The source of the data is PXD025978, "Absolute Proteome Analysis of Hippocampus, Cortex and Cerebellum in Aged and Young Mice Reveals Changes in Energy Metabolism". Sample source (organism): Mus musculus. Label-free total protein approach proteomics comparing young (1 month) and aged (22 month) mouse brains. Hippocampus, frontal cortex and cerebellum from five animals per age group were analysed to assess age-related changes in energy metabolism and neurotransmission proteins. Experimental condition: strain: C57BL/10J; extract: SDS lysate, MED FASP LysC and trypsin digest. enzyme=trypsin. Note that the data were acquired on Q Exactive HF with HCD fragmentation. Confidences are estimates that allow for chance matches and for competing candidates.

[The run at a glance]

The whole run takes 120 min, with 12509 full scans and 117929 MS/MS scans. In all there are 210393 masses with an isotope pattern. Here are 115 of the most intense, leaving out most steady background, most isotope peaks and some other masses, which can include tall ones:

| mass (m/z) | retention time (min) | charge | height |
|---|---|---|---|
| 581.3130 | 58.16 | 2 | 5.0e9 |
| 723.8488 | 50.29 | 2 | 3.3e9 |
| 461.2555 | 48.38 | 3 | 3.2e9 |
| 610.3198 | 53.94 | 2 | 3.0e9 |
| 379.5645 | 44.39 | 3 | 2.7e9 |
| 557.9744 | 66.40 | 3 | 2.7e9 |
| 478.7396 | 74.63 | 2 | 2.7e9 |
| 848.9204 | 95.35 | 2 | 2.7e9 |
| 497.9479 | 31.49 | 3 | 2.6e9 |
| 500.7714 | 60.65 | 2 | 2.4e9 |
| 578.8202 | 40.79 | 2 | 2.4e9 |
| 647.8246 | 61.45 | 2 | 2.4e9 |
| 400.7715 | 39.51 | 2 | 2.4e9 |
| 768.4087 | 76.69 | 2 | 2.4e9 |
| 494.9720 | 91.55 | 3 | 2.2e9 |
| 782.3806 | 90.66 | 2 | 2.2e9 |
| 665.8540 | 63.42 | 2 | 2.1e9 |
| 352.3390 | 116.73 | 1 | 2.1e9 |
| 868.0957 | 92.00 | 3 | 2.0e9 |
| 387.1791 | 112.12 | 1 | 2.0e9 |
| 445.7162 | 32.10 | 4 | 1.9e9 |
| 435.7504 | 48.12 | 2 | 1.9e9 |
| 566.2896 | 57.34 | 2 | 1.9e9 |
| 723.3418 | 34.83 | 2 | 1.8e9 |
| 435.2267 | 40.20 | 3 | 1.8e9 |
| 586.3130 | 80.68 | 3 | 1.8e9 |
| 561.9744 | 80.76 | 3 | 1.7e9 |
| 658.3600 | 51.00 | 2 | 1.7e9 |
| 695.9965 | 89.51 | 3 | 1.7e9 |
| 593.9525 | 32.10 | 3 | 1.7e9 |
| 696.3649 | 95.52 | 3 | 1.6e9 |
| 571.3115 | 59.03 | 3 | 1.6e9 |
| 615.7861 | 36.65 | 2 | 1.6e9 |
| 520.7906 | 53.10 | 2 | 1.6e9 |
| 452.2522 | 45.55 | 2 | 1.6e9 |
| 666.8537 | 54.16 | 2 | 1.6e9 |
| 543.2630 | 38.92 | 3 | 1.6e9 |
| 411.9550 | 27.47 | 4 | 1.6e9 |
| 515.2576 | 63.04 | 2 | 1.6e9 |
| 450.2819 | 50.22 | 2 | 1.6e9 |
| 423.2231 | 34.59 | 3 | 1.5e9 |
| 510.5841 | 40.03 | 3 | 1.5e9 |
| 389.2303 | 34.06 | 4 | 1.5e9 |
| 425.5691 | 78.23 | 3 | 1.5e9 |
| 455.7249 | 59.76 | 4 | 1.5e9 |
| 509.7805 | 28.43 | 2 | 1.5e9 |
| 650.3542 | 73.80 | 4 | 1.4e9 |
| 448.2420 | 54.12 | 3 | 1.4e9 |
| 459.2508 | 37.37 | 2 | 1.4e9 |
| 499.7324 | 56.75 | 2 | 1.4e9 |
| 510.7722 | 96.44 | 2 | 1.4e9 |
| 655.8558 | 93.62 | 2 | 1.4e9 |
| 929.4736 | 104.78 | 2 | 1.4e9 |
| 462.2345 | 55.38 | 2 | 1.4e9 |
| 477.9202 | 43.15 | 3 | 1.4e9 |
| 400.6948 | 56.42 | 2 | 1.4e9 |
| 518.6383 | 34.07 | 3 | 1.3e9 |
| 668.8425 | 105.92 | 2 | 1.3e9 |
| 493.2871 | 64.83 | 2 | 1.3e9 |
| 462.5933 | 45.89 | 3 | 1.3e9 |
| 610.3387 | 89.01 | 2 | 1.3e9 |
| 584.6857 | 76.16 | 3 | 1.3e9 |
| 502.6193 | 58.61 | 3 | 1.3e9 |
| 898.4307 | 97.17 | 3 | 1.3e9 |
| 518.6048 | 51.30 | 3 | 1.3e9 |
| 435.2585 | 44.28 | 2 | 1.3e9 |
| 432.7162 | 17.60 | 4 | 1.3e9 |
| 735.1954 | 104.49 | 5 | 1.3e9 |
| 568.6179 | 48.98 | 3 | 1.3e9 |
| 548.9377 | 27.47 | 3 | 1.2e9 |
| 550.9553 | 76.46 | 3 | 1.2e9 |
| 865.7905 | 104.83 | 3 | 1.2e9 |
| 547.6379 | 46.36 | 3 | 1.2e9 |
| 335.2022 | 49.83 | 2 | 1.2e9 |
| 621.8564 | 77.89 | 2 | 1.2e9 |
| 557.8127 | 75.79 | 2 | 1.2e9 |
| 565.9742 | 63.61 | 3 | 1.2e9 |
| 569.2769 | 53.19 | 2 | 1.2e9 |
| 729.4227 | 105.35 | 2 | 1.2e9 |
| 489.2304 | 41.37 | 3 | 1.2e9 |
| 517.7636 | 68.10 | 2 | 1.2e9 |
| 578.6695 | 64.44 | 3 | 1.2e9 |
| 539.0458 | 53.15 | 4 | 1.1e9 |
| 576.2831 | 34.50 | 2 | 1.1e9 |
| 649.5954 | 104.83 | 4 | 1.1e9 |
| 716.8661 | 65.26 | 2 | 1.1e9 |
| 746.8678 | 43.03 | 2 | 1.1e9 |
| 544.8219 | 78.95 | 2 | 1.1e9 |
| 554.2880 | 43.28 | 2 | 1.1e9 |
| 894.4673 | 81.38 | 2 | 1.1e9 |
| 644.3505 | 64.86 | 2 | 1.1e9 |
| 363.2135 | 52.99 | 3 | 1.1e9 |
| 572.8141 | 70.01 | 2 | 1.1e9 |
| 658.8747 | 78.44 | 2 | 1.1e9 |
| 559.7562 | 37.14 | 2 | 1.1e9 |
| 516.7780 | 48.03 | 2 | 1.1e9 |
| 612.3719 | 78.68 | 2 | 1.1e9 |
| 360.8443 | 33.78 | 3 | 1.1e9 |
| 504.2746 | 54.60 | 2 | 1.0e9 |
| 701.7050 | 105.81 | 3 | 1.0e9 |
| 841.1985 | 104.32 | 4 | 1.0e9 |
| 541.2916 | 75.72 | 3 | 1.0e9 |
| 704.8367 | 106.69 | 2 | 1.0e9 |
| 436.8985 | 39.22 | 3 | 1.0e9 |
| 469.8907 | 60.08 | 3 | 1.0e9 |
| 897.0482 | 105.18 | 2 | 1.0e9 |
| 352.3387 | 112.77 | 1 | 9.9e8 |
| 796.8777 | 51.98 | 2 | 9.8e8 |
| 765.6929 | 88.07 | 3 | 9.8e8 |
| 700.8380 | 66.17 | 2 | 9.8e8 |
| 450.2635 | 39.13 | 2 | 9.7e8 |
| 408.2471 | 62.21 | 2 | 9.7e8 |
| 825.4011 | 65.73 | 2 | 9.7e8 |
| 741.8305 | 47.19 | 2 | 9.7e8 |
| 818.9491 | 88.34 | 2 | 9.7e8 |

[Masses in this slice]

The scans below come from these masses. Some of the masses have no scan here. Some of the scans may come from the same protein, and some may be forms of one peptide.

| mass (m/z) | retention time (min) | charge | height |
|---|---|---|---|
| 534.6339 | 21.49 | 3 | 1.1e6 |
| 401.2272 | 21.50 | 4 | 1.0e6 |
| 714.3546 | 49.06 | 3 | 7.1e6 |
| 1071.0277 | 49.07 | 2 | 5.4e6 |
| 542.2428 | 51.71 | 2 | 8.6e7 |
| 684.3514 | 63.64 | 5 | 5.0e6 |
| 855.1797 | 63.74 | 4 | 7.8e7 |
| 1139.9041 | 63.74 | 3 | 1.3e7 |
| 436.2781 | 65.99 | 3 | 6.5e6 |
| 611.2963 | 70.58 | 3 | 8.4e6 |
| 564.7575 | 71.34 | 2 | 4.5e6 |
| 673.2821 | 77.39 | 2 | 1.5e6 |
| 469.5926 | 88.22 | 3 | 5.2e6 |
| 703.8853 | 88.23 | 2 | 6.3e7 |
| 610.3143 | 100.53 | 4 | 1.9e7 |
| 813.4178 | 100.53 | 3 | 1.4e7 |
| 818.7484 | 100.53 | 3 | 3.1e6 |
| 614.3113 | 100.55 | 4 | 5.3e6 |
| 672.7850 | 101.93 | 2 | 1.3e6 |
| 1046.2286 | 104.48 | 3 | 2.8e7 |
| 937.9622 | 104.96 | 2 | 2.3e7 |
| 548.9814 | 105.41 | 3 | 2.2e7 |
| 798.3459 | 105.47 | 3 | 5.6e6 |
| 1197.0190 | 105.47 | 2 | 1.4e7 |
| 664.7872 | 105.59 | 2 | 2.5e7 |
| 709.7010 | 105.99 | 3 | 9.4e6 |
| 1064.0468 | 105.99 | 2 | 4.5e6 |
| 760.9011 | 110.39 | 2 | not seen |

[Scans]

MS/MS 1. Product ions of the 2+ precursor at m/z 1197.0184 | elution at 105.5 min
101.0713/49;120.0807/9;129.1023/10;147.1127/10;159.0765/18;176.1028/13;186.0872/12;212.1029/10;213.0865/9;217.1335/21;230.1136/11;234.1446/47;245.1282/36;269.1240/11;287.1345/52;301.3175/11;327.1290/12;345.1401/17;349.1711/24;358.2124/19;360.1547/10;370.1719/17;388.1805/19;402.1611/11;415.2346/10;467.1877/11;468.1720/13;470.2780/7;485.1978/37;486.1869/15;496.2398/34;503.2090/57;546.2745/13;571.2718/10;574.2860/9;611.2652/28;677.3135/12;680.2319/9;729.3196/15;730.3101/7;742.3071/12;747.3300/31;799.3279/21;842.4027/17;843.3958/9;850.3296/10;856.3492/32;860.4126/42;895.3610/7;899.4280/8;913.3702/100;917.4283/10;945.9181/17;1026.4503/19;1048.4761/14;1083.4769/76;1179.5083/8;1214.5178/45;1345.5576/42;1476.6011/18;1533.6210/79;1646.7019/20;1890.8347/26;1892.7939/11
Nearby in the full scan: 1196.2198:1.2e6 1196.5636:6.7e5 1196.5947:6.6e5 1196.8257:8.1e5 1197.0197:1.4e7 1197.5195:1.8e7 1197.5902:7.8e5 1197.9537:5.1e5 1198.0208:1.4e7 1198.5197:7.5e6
Matched peaks:
y1: 147.1127
y2: 234.1446
y3: 349.1711
y4: 496.2398
y5: 611.2652
y6: 742.3071
y7: 799.3279
y8: 856.3492
y9: 913.3702
y10: 1026.4503
y11: 1083.4769
y12: 1214.5178
y13: 1345.5576
y14: 1476.6011
y15: 1533.6210
y16: 1646.7019
y18: 1890.8347
y18(2+): 945.9181
b2: 159.0765
b3: 287.1345
b4: 388.1805
b5: 503.2090
b7: 747.3300
b8: 860.4126
b9: 917.4283
b10: 1048.4761
b11: 1179.5083
y1-18: 129.1023
y9-18: 895.3610
b3-18: 269.1240
b4-18: 370.1719
b5-18: 485.1978
b5-17: 486.1869
b7-18: 729.3196
b7-17: 730.3101
b8-18: 842.4027
b9-18: 899.4280
internal-GQ: 186.0872
internal-QT-18: 212.1029
internal-DP: 213.0865
internal-PF-28: 217.1335
internal-QT: 230.1136
internal-PF: 245.1282
internal-QTD-18: 327.1290
internal-QTD: 345.1401
internal-PFL: 358.2124
internal-DPF: 360.1547
internal-GQTD: 402.1611
internal-PFLG: 415.2346
internal-PFLGM: 546.2745
internal-PFLGMM: 677.3135
Q immonium: 101.0713
F immonium: 120.0807
Likeliest peptide: TGQTDPFLGMMMGLGGGMDFDSK (prob. 0.99)
Protein: NAD-dependent protein deacetylase sirtuin-2 (Sirt2, Q8VDQ8)

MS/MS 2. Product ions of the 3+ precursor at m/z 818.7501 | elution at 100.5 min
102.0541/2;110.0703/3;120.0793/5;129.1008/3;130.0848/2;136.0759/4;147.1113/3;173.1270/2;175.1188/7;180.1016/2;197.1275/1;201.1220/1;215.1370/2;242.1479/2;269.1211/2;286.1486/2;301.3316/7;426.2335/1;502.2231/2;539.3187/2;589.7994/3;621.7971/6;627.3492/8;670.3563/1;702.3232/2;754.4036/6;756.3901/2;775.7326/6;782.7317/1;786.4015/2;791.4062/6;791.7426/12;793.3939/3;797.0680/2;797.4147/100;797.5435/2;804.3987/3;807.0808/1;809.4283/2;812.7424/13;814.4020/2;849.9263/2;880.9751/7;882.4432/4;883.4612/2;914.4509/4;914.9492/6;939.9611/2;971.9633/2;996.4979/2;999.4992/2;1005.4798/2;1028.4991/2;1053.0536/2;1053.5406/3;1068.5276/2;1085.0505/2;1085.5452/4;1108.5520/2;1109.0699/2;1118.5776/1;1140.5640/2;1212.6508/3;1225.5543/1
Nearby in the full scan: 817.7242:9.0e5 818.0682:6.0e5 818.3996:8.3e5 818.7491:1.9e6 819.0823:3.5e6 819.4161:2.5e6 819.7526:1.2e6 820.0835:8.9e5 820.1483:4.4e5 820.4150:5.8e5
Matched peaks:
y1: 175.1188
y10(2+): 621.7971
y13(2+): 793.3939
y14(2+): 849.9263
y15(2+): 914.4509
y16(2+): 971.9633
y17(2+): 1028.4991
y18(2+): 1085.0505
y19(3+): 775.7326
b2: 286.1486
b5: 627.3492
b6: 756.3901
b10: 1212.6508
b19(2+): 1140.5640
y4-17: 502.2231
y10-17: 1225.5543
y10-64(2+): 589.7994
y16-64(2+): 939.9611
y18-64(2+): 1053.0536
b2-17: 269.1211
b7-18(2+): 426.2335
a1: 102.0541
parent-64(3+): 797.4147
parent-18(3+): 812.7424
Y immonium: 136.0759
y15(2+) iso1: 914.9492
y18(2+) iso1: 1085.5452
Likeliest peptide: ERLLDELTLEGVTRYM[Oxidation]QSER (prob. 0.90)
Protein: NAD-dependent protein deacetylase sirtuin-2 (Sirt2, Q8VDQ8)

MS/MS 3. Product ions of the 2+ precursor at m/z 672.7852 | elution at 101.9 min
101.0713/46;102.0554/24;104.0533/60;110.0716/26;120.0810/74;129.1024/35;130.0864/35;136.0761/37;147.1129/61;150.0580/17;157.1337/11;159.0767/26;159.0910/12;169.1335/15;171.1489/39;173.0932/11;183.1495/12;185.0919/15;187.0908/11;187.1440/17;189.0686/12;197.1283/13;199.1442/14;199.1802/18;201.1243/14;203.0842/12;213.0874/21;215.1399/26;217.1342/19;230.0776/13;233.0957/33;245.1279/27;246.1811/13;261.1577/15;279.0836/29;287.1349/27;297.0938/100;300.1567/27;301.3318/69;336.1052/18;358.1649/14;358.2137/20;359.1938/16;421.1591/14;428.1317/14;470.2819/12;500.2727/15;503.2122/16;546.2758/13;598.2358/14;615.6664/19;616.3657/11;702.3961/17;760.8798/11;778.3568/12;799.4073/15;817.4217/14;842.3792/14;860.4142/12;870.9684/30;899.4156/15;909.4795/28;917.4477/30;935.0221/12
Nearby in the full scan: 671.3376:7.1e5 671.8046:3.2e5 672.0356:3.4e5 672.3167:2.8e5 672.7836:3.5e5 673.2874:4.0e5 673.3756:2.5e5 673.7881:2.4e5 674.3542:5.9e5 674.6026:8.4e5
Compared with scan 1, the neutral mass is about 1048.47 Da lighter. Recurring here: that scan's b2, b3, b5, b8 and b9. Shifted by that mass: that scan's y13 to 297.0938 (y2 here), y14 to 428.1317 (y3 here), y16 to 598.2358 (y5 here).
Matched peaks:
y1: 150.0580
y2: 297.0938
y3: 428.1317
y5: 598.2358
b2: 159.0767
b3: 287.1349
b5: 503.2122
b8: 860.4142
b9: 917.4477
y2-64: 233.0957
y2-18: 279.0836
y4-64: 421.1591
b9-18: 899.4156
internal-GMM[Oxidation]: 336.1052
internal-PFL: 358.2137
internal-PFLGM: 546.2758
Q immonium: 101.0713
M immonium: 104.0533
F immonium: 120.0810
Likeliest peptide: TGQTDPFLGMM[Oxidation]M (prob. 0.95)
Protein: NAD-dependent protein deacetylase sirtuin-2 (Sirt2, Q8VDQ8)

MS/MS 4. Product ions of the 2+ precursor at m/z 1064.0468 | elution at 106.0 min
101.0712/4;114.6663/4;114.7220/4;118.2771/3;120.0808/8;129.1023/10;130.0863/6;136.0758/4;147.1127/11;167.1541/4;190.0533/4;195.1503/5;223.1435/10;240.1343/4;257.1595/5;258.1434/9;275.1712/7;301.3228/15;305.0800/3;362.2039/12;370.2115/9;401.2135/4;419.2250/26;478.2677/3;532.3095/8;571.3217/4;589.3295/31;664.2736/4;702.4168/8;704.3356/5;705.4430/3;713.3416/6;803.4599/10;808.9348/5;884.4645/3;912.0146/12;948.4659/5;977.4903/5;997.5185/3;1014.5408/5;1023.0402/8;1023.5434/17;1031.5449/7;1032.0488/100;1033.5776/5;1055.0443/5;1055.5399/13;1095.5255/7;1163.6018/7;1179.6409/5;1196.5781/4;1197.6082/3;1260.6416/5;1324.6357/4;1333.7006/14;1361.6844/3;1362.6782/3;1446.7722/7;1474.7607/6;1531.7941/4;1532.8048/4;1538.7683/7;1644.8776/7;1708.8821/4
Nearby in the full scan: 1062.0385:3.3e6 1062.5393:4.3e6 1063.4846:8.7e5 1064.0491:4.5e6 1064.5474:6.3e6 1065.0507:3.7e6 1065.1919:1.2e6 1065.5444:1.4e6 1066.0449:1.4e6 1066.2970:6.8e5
Matched peaks:
y1: 147.1127
y2: 275.1712
y3: 362.2039
y4: 419.2250
y5: 532.3095
y6: 589.3295
y7: 702.4168
y8: 803.4599
y11: 1179.6409
y16(2+): 912.0146
b1: 190.0533
b2: 305.0800
b7: 948.4659
b8: 1095.5255
b9: 1196.5781
b10: 1324.6357
b11(2+): 713.3416
b12: 1538.7683
b14: 1708.8821
y1-18: 129.1023
y1-17: 130.0863
y2-18: 257.1595
y2-17: 258.1434
y4-18: 401.2135
y6-18: 571.3217
b7-64: 884.4645
b10-64: 1260.6416
b11-64: 1361.6844
b11-18(2+): 704.3356
b12-64: 1474.7607
b13-64: 1531.7941
b14-64: 1644.8776
parent-64(2+): 1032.0488
parent-18(2+): 1055.0443
parent-17(2+): 1055.5399
Q immonium: 101.0712
F immonium: 120.0808
b11-64 iso1: 1362.6782
b13-64 iso1: 1532.8048
Likeliest peptide: [Acetyl]-M[Oxidation]DFLRNLFTQTLGLGSQK (prob. 0.99)
Protein: NAD-dependent protein deacetylase sirtuin-2 (Sirt2, Q8VDQ8)

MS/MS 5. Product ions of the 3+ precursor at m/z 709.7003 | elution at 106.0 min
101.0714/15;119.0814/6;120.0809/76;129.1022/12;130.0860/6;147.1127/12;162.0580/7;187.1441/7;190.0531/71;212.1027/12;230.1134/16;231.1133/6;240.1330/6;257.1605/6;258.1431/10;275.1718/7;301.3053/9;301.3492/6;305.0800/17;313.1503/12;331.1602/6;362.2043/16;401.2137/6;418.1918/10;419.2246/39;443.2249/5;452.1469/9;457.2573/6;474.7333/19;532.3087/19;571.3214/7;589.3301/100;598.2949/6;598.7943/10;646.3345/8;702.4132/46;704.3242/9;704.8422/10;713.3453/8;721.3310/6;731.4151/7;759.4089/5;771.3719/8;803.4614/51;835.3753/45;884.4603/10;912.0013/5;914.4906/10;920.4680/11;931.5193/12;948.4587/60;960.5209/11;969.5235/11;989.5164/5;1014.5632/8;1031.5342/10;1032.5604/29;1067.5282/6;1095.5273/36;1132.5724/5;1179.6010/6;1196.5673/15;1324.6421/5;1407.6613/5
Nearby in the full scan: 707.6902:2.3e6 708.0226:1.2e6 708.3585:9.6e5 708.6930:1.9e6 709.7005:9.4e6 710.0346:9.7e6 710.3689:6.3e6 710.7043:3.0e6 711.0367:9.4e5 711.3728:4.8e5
The same neutral mass as scan 4, at another charge and at about the same time. Recurring here: that scan's y1, y2, y3, y4, y5, y6, y7 and y8.
Matched peaks:
y1: 147.1127
y2: 275.1718
y3: 362.2043
y4: 419.2246
y5: 532.3087
y6: 589.3301
y7: 702.4132
y8: 803.4614
y9: 931.5193
y10: 1032.5604
y17(2+): 969.5235
b1: 190.0531
b2: 305.0800
b3: 452.1469
b5: 721.3310
b6: 835.3753
b6(2+): 418.1918
b7: 948.4587
b7(2+): 474.7333
b8: 1095.5273
b9: 1196.5673
b9(2+): 598.7943
b10: 1324.6421
b11(2+): 713.3453
y1-18: 129.1022
y1-17: 130.0860
y2-18: 257.1605
y2-17: 258.1431
y4-18: 401.2137
y6-18: 571.3214
y9-17: 914.4906
y9-18(2+): 457.2573
y10-18: 1014.5632
y17-18(2+): 960.5209
b7-64: 884.4603
b8-64: 1031.5342
b9-64: 1132.5724
b11-18: 1407.6613
a1: 162.0580
a7: 920.4680
a8: 1067.5282
internal-TQ-18: 212.1027
internal-TQ: 230.1134
internal-TQT-18: 313.1503
internal-TQT: 331.1602
Q immonium: 101.0714
F immonium: 120.0809
Likeliest peptide: [Acetyl]-M[Oxidation]DFLRNLFTQTLGLGSQK (prob. 0.99)
Protein: NAD-dependent protein deacetylase sirtuin-2 (Sirt2, Q8VDQ8)

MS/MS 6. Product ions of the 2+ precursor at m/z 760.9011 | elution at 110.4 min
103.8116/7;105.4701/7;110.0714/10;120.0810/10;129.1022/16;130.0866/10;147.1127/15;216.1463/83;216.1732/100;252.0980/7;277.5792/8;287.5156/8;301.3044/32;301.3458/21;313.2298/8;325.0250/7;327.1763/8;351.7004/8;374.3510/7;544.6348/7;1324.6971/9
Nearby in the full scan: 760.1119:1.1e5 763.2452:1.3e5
Matched peaks: -
Likeliest peptide: unassigned

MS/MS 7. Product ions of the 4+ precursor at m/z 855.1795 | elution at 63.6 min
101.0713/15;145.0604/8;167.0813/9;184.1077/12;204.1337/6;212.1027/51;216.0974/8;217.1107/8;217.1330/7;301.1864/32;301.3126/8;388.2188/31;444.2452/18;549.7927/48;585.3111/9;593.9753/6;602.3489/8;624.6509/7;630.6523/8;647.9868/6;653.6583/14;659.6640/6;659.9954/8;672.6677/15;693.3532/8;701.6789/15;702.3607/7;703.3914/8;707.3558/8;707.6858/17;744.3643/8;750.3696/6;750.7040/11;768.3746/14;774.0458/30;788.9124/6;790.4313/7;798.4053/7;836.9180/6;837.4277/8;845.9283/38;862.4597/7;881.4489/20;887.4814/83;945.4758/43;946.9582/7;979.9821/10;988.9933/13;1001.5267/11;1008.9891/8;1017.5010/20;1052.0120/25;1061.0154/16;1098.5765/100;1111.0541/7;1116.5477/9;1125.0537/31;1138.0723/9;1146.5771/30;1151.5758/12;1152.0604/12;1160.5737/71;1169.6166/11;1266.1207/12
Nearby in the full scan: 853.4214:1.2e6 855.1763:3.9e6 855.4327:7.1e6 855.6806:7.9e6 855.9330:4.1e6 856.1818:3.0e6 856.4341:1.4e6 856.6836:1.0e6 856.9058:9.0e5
Matched peaks:
y2: 204.1337
y3: 301.1864
y4: 388.2188
y6: 602.3489
y7: 703.3914
y8: 790.4313
y9: 887.4814
y9(2+): 444.2452
y10: 1001.5267
y11: 1098.5765
y11(2+): 549.7927
y12: 1169.6166
y12(2+): 585.3111
b14(2+): 845.9283
b15(2+): 881.4489
b16(2+): 945.4758
b16(3+): 630.6523
b17(2+): 988.9933
b17(3+): 659.6640
b18(2+): 1017.5010
b19(2+): 1061.0154
b19(3+): 707.6858
b20(2+): 1125.0537
b20(3+): 750.3696
b21(2+): 1160.5737
b21(3+): 774.0458
b23(2+): 1266.1207
b14-18(2+): 836.9180
b17-18(2+): 979.9821
b18-17(2+): 1008.9891
b19-18(2+): 1052.0120
b21-17(2+): 1152.0604
internal-SG: 145.0604
internal-PN-28: 184.1077
internal-PN: 212.1027
internal-QS: 216.0974
Q immonium: 101.0713
b17(3+) iso1: 659.9954
b20(3+) iso1: 750.7040
Likeliest peptide: ELEDLVRREHANIDAQSGSQAPNPSTTISPGK (prob. 0.99)
Protein: NAD-dependent protein deacetylase sirtuin-2 (Sirt2, Q8VDQ8)

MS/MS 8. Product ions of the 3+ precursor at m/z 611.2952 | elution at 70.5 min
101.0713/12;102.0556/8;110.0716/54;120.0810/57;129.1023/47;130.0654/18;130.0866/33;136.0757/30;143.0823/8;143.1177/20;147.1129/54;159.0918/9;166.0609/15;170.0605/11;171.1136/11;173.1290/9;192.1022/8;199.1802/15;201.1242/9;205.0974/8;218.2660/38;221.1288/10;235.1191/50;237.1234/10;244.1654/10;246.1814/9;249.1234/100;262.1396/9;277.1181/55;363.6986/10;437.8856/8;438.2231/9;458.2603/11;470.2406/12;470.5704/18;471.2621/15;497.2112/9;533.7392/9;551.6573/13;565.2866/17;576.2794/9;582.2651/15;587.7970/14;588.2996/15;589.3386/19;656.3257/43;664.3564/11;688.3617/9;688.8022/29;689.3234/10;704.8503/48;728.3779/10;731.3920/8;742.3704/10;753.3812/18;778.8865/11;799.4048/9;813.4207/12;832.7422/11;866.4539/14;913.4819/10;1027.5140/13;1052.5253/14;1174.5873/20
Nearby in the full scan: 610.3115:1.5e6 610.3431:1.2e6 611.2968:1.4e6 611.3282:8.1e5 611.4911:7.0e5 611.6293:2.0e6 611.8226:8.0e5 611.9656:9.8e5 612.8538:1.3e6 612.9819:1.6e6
Matched peaks: -
Likeliest peptide: unassigned

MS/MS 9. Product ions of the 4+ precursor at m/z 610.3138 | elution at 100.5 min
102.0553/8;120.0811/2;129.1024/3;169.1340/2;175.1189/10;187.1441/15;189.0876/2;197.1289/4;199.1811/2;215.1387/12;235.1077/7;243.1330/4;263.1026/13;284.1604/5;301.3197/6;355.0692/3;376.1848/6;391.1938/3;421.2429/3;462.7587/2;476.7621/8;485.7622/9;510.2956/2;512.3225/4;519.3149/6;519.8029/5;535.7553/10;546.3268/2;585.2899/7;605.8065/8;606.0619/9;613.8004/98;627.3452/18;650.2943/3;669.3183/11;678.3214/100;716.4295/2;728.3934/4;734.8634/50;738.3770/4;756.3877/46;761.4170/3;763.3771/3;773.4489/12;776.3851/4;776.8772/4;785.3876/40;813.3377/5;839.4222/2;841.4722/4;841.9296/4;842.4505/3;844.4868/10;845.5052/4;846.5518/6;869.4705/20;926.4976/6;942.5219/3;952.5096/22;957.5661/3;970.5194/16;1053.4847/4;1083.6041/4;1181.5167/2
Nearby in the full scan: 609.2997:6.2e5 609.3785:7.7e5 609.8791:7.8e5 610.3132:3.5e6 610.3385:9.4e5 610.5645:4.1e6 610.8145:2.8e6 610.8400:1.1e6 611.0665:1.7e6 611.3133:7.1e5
Relative to scan 2, this peptide measures about 16.00 Da lighter. The peaks in common include that scan's b5, b6 and y1. Shifted by that mass, divided by the ion's charge: scan 2's y10(2+) to 613.8004, y13(2+) to 785.3876, y14(2+) to 841.9296.
Matched peaks:
y1: 175.1189
y3: 391.1938
y5: 650.2943
y8(2+): 535.7553
y9(2+): 585.2899
y10(2+): 613.8004
y11(2+): 678.3214
y12(2+): 734.8634
y13(2+): 785.3876
y14(2+): 841.9296
b4: 512.3225
b5: 627.3452
b6: 756.3877
b7: 869.4705
b8: 970.5194
b8(2+): 485.7622
b9: 1083.6041
y8-17: 1053.4847
y11-18(2+): 669.3183
y13-18(2+): 776.3851
y13-17(2+): 776.8772
b6-18: 738.3770
b8-18: 952.5096
b8-18(2+): 476.7621
a1: 102.0553
a6: 728.3934
a7: 841.4722
a8: 942.5219
parent-18(4+): 605.8065
parent-17(4+): 606.0619
internal-LT-28: 187.1441
internal-LT-18: 197.1289
internal-LT: 215.1387
internal-EL: 243.1330
Likeliest peptide: ERLLDELTLEGVTRYMQSER (prob. 0.98)
Protein: NAD-dependent protein deacetylase sirtuin-2 (Sirt2, Q8VDQ8)
Probably mixed in: DFLAGGIAAAVSK (2+), giving b2 263.1026, b3 376.1848, y6 546.3268, y8 716.4295, y9 773.4489, y10 844.4868, y11 957.5661

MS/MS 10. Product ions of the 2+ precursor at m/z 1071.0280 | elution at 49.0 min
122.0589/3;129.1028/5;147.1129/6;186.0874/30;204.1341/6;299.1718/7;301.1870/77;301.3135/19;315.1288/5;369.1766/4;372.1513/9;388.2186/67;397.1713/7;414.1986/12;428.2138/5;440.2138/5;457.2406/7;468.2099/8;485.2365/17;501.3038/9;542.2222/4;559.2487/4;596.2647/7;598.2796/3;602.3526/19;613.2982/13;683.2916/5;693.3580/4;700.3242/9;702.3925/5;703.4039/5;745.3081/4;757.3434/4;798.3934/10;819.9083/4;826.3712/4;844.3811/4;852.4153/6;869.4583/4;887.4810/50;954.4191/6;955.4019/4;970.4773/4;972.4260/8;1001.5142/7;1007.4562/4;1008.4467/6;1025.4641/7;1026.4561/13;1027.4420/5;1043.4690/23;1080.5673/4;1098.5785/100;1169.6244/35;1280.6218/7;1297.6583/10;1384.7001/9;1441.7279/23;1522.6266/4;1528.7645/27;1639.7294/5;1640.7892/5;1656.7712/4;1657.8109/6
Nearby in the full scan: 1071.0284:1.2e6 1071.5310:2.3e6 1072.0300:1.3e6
Compared with scan 7, the neutral mass is about 1276.65 Da lighter. Recurring here: that scan's y3, y4, y6, y7, y9, y10, y11 and y12.
Matched peaks:
y1: 147.1129
y2: 204.1341
y3: 301.1870
y4: 388.2186
y5: 501.3038
y6: 602.3526
y7: 703.4039
y9: 887.4810
y10: 1001.5142
y11: 1098.5785
y12: 1169.6244
y13: 1297.6583
y14: 1384.7001
y15: 1441.7279
y16: 1528.7645
b2: 186.0874
b3: 299.1718
b4: 414.1986
b5: 485.2365
b6: 613.2982
b7: 700.3242
b8: 757.3434
b9: 844.3811
b10: 972.4260
b11: 1043.4690
y1-18: 129.1028
y11-18: 1080.5673
y17-18(2+): 819.9083
b4-17: 397.1713
b5-17: 468.2099
b6-17: 596.2647
b7-17: 683.2916
b9-18: 826.3712
b10-18: 954.4191
b10-17: 955.4019
b11-18: 1025.4641
b11-17: 1026.4561
a5: 457.2406
internal-DAQ: 315.1288
internal-IDAQ: 428.2138
internal-PNPSTT: 598.2796
Likeliest peptide: ANIDAQSGSQAPNPSTTISPGK (prob. 0.99)
Protein: NAD-dependent protein deacetylase sirtuin-2 (Sirt2, Q8VDQ8)

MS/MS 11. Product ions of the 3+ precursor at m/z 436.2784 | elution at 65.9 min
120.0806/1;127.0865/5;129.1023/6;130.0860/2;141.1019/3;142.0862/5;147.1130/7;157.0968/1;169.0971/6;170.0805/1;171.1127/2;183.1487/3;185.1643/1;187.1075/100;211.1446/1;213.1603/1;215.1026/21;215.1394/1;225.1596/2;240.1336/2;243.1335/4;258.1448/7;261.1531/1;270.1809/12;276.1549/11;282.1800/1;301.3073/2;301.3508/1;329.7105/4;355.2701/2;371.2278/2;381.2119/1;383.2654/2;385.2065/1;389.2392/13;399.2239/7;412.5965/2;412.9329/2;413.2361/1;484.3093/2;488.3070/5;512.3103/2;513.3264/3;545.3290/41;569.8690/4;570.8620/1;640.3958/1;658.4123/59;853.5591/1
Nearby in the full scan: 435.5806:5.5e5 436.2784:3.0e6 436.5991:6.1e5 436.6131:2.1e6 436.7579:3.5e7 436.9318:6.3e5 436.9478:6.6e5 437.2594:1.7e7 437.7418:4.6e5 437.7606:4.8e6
Matched peaks:
y1: 147.1130
y2: 261.1531
y7: 853.5591
y9(2+): 513.3264
y10(2+): 569.8690
y11(3+): 412.5965
b2: 169.0971
b3: 282.1800
y1-18: 129.1023
y1-17: 130.0860
a2: 141.1019
y11(3+) iso1: 412.9329
Likeliest peptide: APLATPRLLINK (prob. 0.90)
Protein: NAD-dependent protein deacetylase sirtuin-2 (Sirt2, Q8VDQ8)
Probably mixed in: DVIGVLEK (2+), giving b2 215.1026, y2 276.1549, b4 385.2065, y3 389.2392, y4 488.3070, y5 545.3290, y6 658.4123

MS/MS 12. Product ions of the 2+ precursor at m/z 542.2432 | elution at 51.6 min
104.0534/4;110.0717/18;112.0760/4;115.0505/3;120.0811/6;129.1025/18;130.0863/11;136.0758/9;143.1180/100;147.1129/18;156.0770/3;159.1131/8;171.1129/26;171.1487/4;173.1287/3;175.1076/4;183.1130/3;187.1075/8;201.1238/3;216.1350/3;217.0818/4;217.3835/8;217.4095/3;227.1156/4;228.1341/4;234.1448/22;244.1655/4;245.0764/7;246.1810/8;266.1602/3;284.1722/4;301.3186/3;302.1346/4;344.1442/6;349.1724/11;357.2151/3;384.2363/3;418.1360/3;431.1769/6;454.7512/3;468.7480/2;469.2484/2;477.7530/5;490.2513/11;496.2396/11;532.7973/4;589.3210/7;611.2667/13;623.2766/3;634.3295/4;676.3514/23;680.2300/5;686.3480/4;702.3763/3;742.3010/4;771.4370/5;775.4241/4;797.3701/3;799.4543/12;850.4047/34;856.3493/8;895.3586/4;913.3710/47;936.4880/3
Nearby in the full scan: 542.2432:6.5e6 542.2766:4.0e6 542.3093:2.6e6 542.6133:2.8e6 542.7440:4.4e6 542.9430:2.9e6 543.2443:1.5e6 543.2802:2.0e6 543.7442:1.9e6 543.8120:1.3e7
Relative to scan 1, the neutral mass is about 1309.55 Da lighter. Recurring here: that scan's y1, y2, y3, y4, y5, y6, y8 and y9.
Matched peaks:
y1: 147.1129
y2: 234.1448
y3: 349.1724
y4: 496.2396
y5: 611.2667
y6: 742.3010
y8: 856.3493
y9: 913.3710
b2: 171.1129
b3: 228.1341
y1-18: 129.1025
y1-17: 130.0863
y2-18: 216.1350
y9-18: 895.3586
a2: 143.1180
internal-GG: 115.0505
M immonium: 104.0534
F immonium: 120.0811
Likeliest peptide: GLGGGMDFDSK (prob. 0.99)
Protein: NAD-dependent protein deacetylase sirtuin-2 (Sirt2, Q8VDQ8)

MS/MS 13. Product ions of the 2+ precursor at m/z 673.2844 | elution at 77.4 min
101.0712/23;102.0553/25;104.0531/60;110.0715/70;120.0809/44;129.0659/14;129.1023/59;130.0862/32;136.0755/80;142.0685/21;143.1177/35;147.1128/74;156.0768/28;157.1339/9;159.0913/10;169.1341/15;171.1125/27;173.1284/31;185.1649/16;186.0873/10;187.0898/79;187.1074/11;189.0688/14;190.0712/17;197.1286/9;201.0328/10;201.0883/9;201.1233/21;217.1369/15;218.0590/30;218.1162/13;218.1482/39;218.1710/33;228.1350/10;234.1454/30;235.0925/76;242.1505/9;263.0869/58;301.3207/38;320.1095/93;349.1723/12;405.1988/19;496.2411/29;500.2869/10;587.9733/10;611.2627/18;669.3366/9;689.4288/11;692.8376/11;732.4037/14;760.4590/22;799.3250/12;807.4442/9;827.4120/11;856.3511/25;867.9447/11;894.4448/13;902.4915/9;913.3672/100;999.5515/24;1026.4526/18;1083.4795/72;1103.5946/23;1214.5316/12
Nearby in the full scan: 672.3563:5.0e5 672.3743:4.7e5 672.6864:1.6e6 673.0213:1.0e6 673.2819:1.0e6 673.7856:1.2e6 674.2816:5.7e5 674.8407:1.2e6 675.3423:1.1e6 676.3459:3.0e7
Relative to scan 12, this peptide measures about 262.08 Da heavier. Shared peaks include scan 12's y1, y2, y3, y4, y5, y8 and y9.
Matched peaks:
y1: 147.1128
y2: 234.1454
y3: 349.1723
y4: 496.2411
y5: 611.2627
y7: 799.3250
y8: 856.3511
y9: 913.3672
y10: 1026.4526
y11: 1083.4795
y12: 1214.5316
b2: 263.0869
b3: 320.1095
y1-18: 129.1023
y1-17: 130.0862
a2: 235.0925
internal-GL-28: 143.1177
internal-GL: 171.1125
internal-MG: 189.0688
internal-GLG: 228.1350
M immonium: 104.0531
F immonium: 120.0809
Likeliest peptide: MMGLGGGMDFDSK (prob. 0.99)
Protein: NAD-dependent protein deacetylase sirtuin-2 (Sirt2, Q8VDQ8)

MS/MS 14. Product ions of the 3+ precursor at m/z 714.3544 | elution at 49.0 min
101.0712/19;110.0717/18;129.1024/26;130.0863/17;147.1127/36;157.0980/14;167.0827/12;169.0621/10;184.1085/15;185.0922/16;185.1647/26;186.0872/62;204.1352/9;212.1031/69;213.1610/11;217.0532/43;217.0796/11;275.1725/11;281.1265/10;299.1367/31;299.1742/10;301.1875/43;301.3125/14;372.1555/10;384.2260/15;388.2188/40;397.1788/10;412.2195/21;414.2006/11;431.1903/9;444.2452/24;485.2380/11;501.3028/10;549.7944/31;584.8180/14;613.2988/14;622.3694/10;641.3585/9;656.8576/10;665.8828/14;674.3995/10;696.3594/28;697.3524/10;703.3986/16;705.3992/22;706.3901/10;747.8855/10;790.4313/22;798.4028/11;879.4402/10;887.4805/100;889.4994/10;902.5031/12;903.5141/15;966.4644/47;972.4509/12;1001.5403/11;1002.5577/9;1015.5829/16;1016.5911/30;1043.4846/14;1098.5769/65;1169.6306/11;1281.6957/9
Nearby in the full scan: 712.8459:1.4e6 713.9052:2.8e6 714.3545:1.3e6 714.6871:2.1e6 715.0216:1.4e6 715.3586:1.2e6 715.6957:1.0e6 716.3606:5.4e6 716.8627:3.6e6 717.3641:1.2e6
The same neutral mass as scan 10, in a different charge state and at about the same time. Shared peaks include scan 10's y2, y3, y4, y5, y7, y9, y11 and y12.
Matched peaks:
y1: 147.1127
y2: 204.1352
y3: 301.1875
y4: 388.2188
y5: 501.3028
y7: 703.3986
y8: 790.4313
y9: 887.4805
y9(2+): 444.2452
y10: 1001.5403
y11: 1098.5769
y11(2+): 549.7944
y12: 1169.6306
b2: 186.0872
b3: 299.1742
b4: 414.2006
b5: 485.2380
b6: 613.2988
b10: 972.4509
b11: 1043.4846
y1-18: 129.1024
y1-17: 130.0863
b2-17: 169.0621
b4-17: 397.1788
internal-PS-28: 157.0980
internal-PS-18: 167.0827
internal-PN-28: 184.1085
internal-PS: 185.0922
internal-PN: 212.1031
internal-NPS-18: 281.1265
internal-NPS: 299.1367
Q immonium: 101.0712
Likeliest peptide: ANIDAQSGSQAPNPSTTISPGK (prob. 0.99)
Protein: NAD-dependent protein deacetylase sirtuin-2 (Sirt2, Q8VDQ8)

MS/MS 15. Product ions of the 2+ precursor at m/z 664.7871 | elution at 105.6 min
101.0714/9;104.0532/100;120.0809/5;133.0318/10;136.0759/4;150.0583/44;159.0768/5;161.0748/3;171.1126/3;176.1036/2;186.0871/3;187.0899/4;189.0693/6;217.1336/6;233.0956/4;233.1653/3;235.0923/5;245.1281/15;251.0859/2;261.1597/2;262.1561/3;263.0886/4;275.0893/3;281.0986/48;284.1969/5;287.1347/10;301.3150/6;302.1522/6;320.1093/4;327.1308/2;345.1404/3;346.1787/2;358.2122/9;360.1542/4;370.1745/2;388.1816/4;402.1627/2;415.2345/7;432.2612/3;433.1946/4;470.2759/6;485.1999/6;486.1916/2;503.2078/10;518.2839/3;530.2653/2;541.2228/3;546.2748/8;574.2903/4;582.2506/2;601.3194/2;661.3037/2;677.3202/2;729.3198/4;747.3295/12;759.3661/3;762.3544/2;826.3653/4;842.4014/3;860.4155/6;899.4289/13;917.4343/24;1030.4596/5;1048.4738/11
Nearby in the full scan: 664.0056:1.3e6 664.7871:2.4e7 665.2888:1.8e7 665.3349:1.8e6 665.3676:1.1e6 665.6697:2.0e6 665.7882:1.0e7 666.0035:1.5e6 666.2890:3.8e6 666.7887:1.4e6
Against scan 3, this peptide measures about 16.00 Da lighter. The peaks in common include that scan's b2, b3, b5, b8, b9 and y1. Moved by the same mass: that scan's y2 to 281.0986, y5 to 582.2506.
Matched peaks:
y1: 150.0583
y2: 281.0986
y5: 582.2506
y6: 729.3198
y7: 826.3653
b2: 159.0768
b3: 287.1347
b4: 388.1816
b5: 503.2078
b7: 747.3295
b8: 860.4155
b9: 917.4343
b10: 1048.4738
y2-18: 263.0886
b4-18: 370.1745
b5-18: 485.1999
b8-18: 842.4014
b9-18: 899.4289
b10-18: 1030.4596
internal-GM-28: 161.0748
internal-LG: 171.1126
internal-GQ: 186.0871
internal-GM: 189.0693
internal-PF-28: 217.1336
internal-FL-28: 233.1653
internal-PF: 245.1281
internal-FL: 261.1597
internal-LGM: 302.1522
internal-GMM: 320.1093
internal-QTD-18: 327.1308
internal-QTD: 345.1404
internal-PFL: 358.2122
internal-DPF: 360.1542
internal-GQTD: 402.1627
internal-PFLG: 415.2345
internal-LGMM: 433.1946
internal-PFLGM: 546.2748
Q immonium: 101.0714
M immonium: 104.0532
F immonium: 120.0809
Likeliest peptide: TGQTDPFLGMMM (prob. 0.99)
Protein: NAD-dependent protein deacetylase sirtuin-2 (Sirt2, Q8VDQ8)

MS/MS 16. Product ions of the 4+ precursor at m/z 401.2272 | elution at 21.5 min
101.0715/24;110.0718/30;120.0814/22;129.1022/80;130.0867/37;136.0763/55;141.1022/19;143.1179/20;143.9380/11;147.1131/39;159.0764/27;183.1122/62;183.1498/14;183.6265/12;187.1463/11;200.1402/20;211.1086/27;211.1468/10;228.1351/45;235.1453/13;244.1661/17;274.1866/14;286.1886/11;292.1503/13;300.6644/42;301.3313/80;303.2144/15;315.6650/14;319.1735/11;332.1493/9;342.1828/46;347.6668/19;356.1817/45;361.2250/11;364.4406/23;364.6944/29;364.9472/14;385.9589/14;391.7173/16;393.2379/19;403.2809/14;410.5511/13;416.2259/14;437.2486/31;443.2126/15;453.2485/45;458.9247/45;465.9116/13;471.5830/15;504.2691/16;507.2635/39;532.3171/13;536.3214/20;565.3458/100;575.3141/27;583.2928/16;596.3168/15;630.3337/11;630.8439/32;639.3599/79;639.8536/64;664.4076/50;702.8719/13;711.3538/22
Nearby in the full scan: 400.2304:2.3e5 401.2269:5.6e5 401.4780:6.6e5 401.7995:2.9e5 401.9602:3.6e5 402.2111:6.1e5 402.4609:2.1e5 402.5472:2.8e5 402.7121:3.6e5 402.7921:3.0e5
Matched peaks:
y1: 147.1131
y2: 303.2144
y4: 565.3458
y5: 664.4076
y10(2+): 639.3599
y11(3+): 458.9247
b2: 228.1351
y1-18: 129.1022
y1-17: 130.0867
y2-17: 286.1886
y10-17(2+): 630.8439
b2-17: 211.1086
a2: 200.1402
internal-PSRNQ: 583.2928
internal-PSRNQQ: 711.3538
Q immonium: 101.0715
Y immonium: 136.0763
Likeliest peptide: LNPSRNQQVYVRK (prob. 0.99)
Protein: WASP family, member 3 (Wasf3, A0A571BF78)

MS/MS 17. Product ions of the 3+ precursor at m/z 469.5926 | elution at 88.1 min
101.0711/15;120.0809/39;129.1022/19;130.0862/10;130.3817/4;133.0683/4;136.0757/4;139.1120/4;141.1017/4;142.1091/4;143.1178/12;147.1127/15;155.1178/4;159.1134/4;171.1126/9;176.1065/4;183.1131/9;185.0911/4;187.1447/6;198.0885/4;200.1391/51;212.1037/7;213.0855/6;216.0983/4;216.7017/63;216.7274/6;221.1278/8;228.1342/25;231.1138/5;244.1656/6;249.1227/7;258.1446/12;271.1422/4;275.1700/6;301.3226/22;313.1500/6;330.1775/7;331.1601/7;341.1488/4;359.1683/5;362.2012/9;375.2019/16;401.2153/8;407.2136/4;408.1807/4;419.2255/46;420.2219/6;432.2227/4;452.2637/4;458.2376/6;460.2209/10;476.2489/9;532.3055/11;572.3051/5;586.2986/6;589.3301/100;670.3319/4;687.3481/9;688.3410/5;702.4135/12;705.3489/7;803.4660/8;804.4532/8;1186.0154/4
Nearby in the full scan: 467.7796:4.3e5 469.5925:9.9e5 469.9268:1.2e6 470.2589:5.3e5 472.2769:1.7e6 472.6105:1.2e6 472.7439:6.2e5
Relative to scan 4, this peptide measures about 720.32 Da lighter. The peaks in common include that scan's y1, y2, y3, y4, y5, y6, y7 and y8. Moved by the same mass: that scan's b8 to 375.2019 (b3 here), b9 to 476.2489 (b4 here).
Matched peaks:
y1: 147.1127
y2: 275.1700
y3: 362.2012
y4: 419.2255
y5: 532.3055
y6: 589.3301
y7: 702.4135
y8: 803.4660
b2: 228.1342
b3: 375.2019
b4: 476.2489
b6: 705.3489
y1-18: 129.1022
y1-17: 130.0862
y2-17: 258.1446
y4-18: 401.2153
y6-17: 572.3051
b4-18: 458.2376
b5-18: 586.2986
b6-18: 687.3481
a2: 200.1391
internal-LG-28: 143.1178
internal-LG: 171.1126
internal-SQ-18: 198.0885
internal-SQ: 216.0983
internal-FT-28: 221.1278
internal-FT-18: 231.1138
internal-FT: 249.1227
internal-TQT-18: 313.1500
internal-TQT: 331.1601
Q immonium: 101.0711
F immonium: 120.0809
Likeliest peptide: NLFTQTLGLGSQK (prob. 0.99)
Protein: NAD-dependent protein deacetylase sirtuin-2 (Sirt2, Q8VDQ8)

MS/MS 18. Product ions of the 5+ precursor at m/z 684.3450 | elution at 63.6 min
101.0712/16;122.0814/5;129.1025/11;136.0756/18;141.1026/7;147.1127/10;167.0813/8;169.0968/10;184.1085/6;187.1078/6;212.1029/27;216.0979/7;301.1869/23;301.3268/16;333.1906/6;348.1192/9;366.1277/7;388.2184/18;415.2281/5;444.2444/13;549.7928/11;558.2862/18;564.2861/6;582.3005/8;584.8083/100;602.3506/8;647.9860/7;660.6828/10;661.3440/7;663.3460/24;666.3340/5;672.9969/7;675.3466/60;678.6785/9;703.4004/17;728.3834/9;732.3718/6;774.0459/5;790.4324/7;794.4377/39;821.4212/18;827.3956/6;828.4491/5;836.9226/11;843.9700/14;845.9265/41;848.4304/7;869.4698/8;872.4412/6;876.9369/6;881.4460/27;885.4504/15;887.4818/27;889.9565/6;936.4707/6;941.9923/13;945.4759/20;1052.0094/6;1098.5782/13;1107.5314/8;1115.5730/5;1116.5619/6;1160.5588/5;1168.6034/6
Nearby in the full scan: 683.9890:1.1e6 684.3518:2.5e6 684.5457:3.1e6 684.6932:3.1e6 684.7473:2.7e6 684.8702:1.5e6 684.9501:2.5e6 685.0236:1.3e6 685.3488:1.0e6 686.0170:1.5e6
The same neutral mass as scan 7, in a different charge state and at about the same time. Recurring here: scan 7's y4, y6, y7, y8, y9, y9(2+), y11 and y11(2+).
Matched peaks:
y1: 147.1127
y3: 301.1869
y4: 388.2184
y6: 602.3506
y7: 703.4004
y8: 790.4324
y9: 887.4818
y9(2+): 444.2444
y11: 1098.5782
y11(2+): 549.7928
b14(2+): 845.9265
b14(3+): 564.2861
b15(2+): 881.4460
b16(2+): 945.4759
b21(2+): 1160.5588
b21(3+): 774.0459
y1-18: 129.1025
y2-17: 187.1078
y9-18: 869.4698
b11-17(2+): 666.3340
b14-18(2+): 836.9226
b15-18(2+): 872.4412
b16-18(2+): 936.4707
b19-18(2+): 1052.0094
Q immonium: 101.0712
Likeliest peptide: ELEDLVRREHANIDAQSGSQAPNPSTTISPGK (prob. 0.90)
Protein: NAD-dependent protein deacetylase sirtuin-2 (Sirt2, Q8VDQ8)

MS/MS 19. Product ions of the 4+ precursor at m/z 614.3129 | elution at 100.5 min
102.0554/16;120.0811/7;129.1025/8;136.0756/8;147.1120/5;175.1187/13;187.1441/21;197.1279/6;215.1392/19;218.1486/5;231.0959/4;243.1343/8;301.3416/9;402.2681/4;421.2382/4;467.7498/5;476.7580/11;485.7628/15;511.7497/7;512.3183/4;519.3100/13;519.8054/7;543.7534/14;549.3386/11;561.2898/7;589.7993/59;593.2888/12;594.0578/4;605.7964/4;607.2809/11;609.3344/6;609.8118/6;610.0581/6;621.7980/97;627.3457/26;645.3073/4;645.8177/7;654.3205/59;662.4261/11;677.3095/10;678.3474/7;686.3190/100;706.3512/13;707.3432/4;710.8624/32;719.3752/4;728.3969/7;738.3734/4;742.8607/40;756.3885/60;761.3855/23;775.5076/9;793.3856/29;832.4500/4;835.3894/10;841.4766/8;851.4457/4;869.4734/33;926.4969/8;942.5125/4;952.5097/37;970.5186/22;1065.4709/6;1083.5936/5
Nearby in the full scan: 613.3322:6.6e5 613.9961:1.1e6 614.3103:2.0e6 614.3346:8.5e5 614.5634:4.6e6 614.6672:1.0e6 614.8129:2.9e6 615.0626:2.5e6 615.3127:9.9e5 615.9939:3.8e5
The same neutral mass as scan 2, at another charge and at about the same time. Recurring here: scan 2's b5, b6, y1, y10(2+) and y13(2+).
Matched peaks:
y1: 175.1187
y8(2+): 543.7534
y9(2+): 593.2888
y10(2+): 621.7980
y11(2+): 686.3190
y12(2+): 742.8607
y13(2+): 793.3856
b4: 512.3183
b5: 627.3457
b6: 756.3885
b7: 869.4734
b8: 970.5186
b8(2+): 485.7628
b9: 1083.5936
y9-64(2+): 561.2898
y10-64(2+): 589.7993
y11-64(2+): 654.3205
y11-18(2+): 677.3095
y12-64(2+): 710.8624
y13-64(2+): 761.3855
b5-18: 609.3344
b6-18: 738.3734
b8-18: 952.5097
b8-18(2+): 476.7580
a1: 102.0554
a6: 728.3969
a7: 841.4766
parent-18(4+): 609.8118
parent-17(4+): 610.0581
internal-LT-28: 187.1441
internal-LT-18: 197.1279
internal-LT: 215.1392
internal-EL: 243.1343
Y immonium: 136.0756
Likeliest peptide: ERLLDELTLEGVTRYM[Oxidation]QSER (prob. 0.99)
Protein: NAD-dependent protein deacetylase sirtuin-2 (Sirt2, Q8VDQ8)
Probably mixed in: ARESYVETELIFALAK (3+), giving y1 147.1120, y2 218.1486, y4 402.2681, y5 549.3386, b5 607.2809, y6 662.4261, b6 706.3512, y7 775.5076, b7 835.3894

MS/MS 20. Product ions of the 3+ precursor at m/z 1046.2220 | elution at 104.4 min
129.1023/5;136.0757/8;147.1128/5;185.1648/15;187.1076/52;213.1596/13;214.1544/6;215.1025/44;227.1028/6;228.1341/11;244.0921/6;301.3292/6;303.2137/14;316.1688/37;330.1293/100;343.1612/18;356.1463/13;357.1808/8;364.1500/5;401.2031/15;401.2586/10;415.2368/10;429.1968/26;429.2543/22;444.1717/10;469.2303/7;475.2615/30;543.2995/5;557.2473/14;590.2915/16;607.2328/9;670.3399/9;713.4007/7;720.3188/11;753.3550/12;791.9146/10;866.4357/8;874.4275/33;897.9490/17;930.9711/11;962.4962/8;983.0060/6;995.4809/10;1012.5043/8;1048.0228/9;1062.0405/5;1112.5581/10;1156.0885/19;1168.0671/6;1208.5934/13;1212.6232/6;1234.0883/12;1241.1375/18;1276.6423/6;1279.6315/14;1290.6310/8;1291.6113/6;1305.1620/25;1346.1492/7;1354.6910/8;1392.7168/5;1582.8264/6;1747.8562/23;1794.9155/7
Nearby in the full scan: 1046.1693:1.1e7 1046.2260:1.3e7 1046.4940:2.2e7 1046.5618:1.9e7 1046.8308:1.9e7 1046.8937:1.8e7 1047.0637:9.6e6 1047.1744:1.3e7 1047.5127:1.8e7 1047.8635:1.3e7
Matched peaks:
y1: 147.1128
y12: 1279.6315
y14: 1582.8264
y14(2+): 791.9146
y16: 1794.9155
y16(2+): 897.9490
y18(2+): 983.0060
y20(2+): 1062.0405
y21(2+): 1112.5581
y22(2+): 1156.0885
y23(2+): 1212.6232
y24(2+): 1241.1375
y25(2+): 1276.6423
y26(2+): 1305.1620
y27(2+): 1354.6910
b2: 213.1596
b3: 316.1688
b4: 429.2543
b8: 713.4007
y1-18: 129.1023
a2: 185.1648
a4: 401.2586
internal-VGA: 228.1341
internal-PSTG: 343.1612
Y immonium: 136.0757
Likeliest peptide: VICLVGAGISTSAGIPDFRSPSTGLYANLEK (prob. 0.90)
Protein: NAD-dependent protein deacetylase sirtuin-2 (Sirt2, Q8VDQ8)

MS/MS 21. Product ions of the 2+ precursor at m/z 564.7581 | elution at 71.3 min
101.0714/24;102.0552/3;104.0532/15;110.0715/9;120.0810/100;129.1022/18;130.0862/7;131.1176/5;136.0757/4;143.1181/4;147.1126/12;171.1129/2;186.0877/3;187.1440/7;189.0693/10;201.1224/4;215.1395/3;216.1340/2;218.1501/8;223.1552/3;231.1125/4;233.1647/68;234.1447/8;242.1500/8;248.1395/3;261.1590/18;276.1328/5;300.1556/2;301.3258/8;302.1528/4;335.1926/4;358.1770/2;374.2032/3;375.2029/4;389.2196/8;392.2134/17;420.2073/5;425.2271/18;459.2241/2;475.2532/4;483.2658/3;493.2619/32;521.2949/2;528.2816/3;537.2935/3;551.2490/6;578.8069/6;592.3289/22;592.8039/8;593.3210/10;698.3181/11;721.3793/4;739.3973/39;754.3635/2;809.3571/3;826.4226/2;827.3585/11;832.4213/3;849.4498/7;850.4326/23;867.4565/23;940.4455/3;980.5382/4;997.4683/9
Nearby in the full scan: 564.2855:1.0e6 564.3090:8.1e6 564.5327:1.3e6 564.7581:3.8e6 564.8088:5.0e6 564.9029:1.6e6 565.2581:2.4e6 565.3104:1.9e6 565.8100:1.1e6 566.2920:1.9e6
Matched peaks:
y1: 147.1126
y2: 218.1501
y4: 420.2073
y5: 551.2490
y6: 698.3181
y7: 827.3585
y8: 940.4455
y9: 997.4683
b2: 189.0693
b3: 302.1528
y1-18: 129.1022
y1-17: 130.0862
y2-17: 201.1224
y7-18: 809.3571
internal-GIE: 300.1556
E immonium: 102.0552
M immonium: 104.0532
F immonium: 120.0810
Likeliest peptide: MGIEFMSDAK (prob. 0.99)
Protein: WASP family, member 3 (Wasf3, A0A571BF78)
Probably mixed in: FLQFVTGTSK (2+), giving y2 234.1447, b2 261.1590, y3 335.1926, b3 389.2196, y4 392.2134, y5 493.2619, y6 592.3289, y7 739.3973, y8 867.4565, y9 980.5382

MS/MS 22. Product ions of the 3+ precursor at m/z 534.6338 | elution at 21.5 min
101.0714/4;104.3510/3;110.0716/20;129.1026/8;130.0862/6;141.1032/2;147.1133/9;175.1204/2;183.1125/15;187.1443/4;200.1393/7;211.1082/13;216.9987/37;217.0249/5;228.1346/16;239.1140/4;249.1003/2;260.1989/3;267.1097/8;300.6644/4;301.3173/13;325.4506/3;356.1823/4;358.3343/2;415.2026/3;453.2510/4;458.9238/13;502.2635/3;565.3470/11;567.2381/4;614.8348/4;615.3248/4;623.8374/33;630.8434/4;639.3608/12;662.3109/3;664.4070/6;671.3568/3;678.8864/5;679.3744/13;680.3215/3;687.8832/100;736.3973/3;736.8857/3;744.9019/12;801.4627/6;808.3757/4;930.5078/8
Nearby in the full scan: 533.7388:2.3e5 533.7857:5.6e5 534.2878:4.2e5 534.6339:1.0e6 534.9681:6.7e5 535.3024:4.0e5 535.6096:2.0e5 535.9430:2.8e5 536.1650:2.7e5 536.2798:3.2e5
Same neutral mass as scan 16, at another charge and at about the same time. Recurring here: that scan's b2, y1, y4, y5, y10(2+) and y11(3+).
Matched peaks:
y1: 147.1133
y4: 565.3470
y5: 664.4070
y10(2+): 639.3608
y11(2+): 687.8832
y11(3+): 458.9238
y12(2+): 744.9019
b2: 228.1346
y1-18: 129.1026
y1-17: 130.0862
y10-17(2+): 630.8434
y11-18(2+): 678.8864
y11-17(2+): 679.3744
y12-17(2+): 736.3973
b2-17: 211.1082
a2: 200.1393
Q immonium: 101.0714
Likeliest peptide: LNPSRNQQVYVRK (prob. 0.99)
Protein: WASP family, member 3 (Wasf3, A0A571BF78)

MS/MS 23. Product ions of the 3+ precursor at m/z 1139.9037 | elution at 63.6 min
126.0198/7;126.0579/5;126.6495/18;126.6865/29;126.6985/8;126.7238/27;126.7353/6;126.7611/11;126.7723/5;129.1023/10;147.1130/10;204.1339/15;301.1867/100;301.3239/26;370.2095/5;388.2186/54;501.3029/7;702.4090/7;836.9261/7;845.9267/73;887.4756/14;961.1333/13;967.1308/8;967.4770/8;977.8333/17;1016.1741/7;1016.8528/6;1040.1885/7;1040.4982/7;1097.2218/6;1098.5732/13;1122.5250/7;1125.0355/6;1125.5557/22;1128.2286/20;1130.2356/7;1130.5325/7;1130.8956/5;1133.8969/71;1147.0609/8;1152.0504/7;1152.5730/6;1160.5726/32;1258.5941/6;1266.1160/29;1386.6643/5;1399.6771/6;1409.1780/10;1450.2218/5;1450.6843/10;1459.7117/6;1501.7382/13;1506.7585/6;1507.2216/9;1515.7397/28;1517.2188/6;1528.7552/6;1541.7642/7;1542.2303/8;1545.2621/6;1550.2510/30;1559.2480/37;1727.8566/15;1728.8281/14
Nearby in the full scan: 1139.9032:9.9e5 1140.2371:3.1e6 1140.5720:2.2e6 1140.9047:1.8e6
The same neutral mass as scan 7, at another charge and at about the same time. Shared peaks include scan 7's b20(2+), b21(2+), b23(2+), y2, y3, y4, y9 and y11.
Matched peaks:
y1: 147.1130
y2: 204.1339
y3: 301.1867
y4: 388.2186
y5: 501.3029
y9: 887.4756
y11: 1098.5732
y16: 1528.7552
y18: 1727.8566
y29(3+): 1016.1741
b14(2+): 845.9267
b20(2+): 1125.0355
b21(2+): 1160.5726
b23(2+): 1266.1160
b28(2+): 1515.7397
b29(2+): 1559.2480
y1-18: 129.1023
y4-18: 370.2095
y12-17: 1152.5730
y23-18(2+): 1130.5325
b14-18(2+): 836.9261
b21-17(2+): 1152.0504
b26-18(2+): 1399.6771
b27-17(2+): 1450.6843
b28-18(2+): 1506.7585
b28-17(2+): 1507.2216
b29-18(2+): 1550.2510
parent-18(3+): 1133.8969
Likeliest peptide: ELEDLVRREHANIDAQSGSQAPNPSTTISPGK (prob. 0.90)
Protein: NAD-dependent protein deacetylase sirtuin-2 (Sirt2, Q8VDQ8)

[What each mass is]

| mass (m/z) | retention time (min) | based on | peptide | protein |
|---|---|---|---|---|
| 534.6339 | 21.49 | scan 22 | LNPSRNQQVYVRK | Wasf3 |
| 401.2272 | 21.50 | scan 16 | LNPSRNQQVYVRK | Wasf3 |
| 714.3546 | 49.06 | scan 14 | ANIDAQSGSQAPNPSTTISPGK | Sirt2 |
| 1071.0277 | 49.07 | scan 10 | ANIDAQSGSQAPNPSTTISPGK | Sirt2 |
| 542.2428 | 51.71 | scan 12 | GLGGGMDFDSK | Sirt2 |
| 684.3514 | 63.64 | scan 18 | ELEDLVRREHANIDAQSGSQAPNPSTTISPGK | Sirt2 |
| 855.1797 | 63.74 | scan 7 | ELEDLVRREHANIDAQSGSQAPNPSTTISPGK | Sirt2 |
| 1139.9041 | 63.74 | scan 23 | ELEDLVRREHANIDAQSGSQAPNPSTTISPGK | Sirt2 |
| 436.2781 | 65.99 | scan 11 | APLATPRLLINK | Sirt2 |
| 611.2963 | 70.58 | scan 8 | unassigned | - |
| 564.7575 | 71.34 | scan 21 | MGIEFMSDAK | Wasf3 |
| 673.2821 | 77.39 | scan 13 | MMGLGGGMDFDSK | Sirt2 |
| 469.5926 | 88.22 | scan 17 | NLFTQTLGLGSQK | Sirt2 |
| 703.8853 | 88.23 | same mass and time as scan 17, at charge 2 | NLFTQTLGLGSQK | Sirt2 |
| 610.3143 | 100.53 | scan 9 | ERLLDELTLEGVTRYMQSER | Sirt2 |
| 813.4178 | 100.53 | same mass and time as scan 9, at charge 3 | ERLLDELTLEGVTRYMQSER | Sirt2 |
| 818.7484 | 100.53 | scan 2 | ERLLDELTLEGVTRYM[Oxidation]QSER | Sirt2 |
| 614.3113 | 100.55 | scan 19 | ERLLDELTLEGVTRYM[Oxidation]QSER | Sirt2 |
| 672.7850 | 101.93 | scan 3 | TGQTDPFLGMM[Oxidation]M | Sirt2 |
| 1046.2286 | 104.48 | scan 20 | VICLVGAGISTSAGIPDFRSPSTGLYANLEK | Sirt2 |
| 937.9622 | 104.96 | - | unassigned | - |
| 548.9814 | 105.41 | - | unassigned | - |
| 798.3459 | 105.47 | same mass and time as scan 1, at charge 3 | TGQTDPFLGMMMGLGGGMDFDSK | Sirt2 |
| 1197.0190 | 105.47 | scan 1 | TGQTDPFLGMMMGLGGGMDFDSK | Sirt2 |
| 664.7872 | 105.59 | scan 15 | TGQTDPFLGMMM | Sirt2 |
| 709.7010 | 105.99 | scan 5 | [Acetyl]-M[Oxidation]DFLRNLFTQTLGLGSQK | Sirt2 |
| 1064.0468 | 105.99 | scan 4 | [Acetyl]-M[Oxidation]DFLRNLFTQTLGLGSQK | Sirt2 |
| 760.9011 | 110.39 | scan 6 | unassigned | - |

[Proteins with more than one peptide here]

- Scans 1, 2, 3, 4, 5, 7, 9, 10, 11, 12, 13, 14, 15, 17, 18, 19, 20 and 23: 11 peptides of NAD-dependent protein deacetylase sirtuin-2 (Sirt2, Q8VDQ8). These scans cover residues 38-75, 79-109, 276-287, 290-312 and 340-371 of its 389 residues.
- Scans 16, 21 and 22: 2 peptides of WASP family, member 3 (Wasf3, A0A571BF78). These scans cover residues 24-36 and 49-58 of its 177 residues.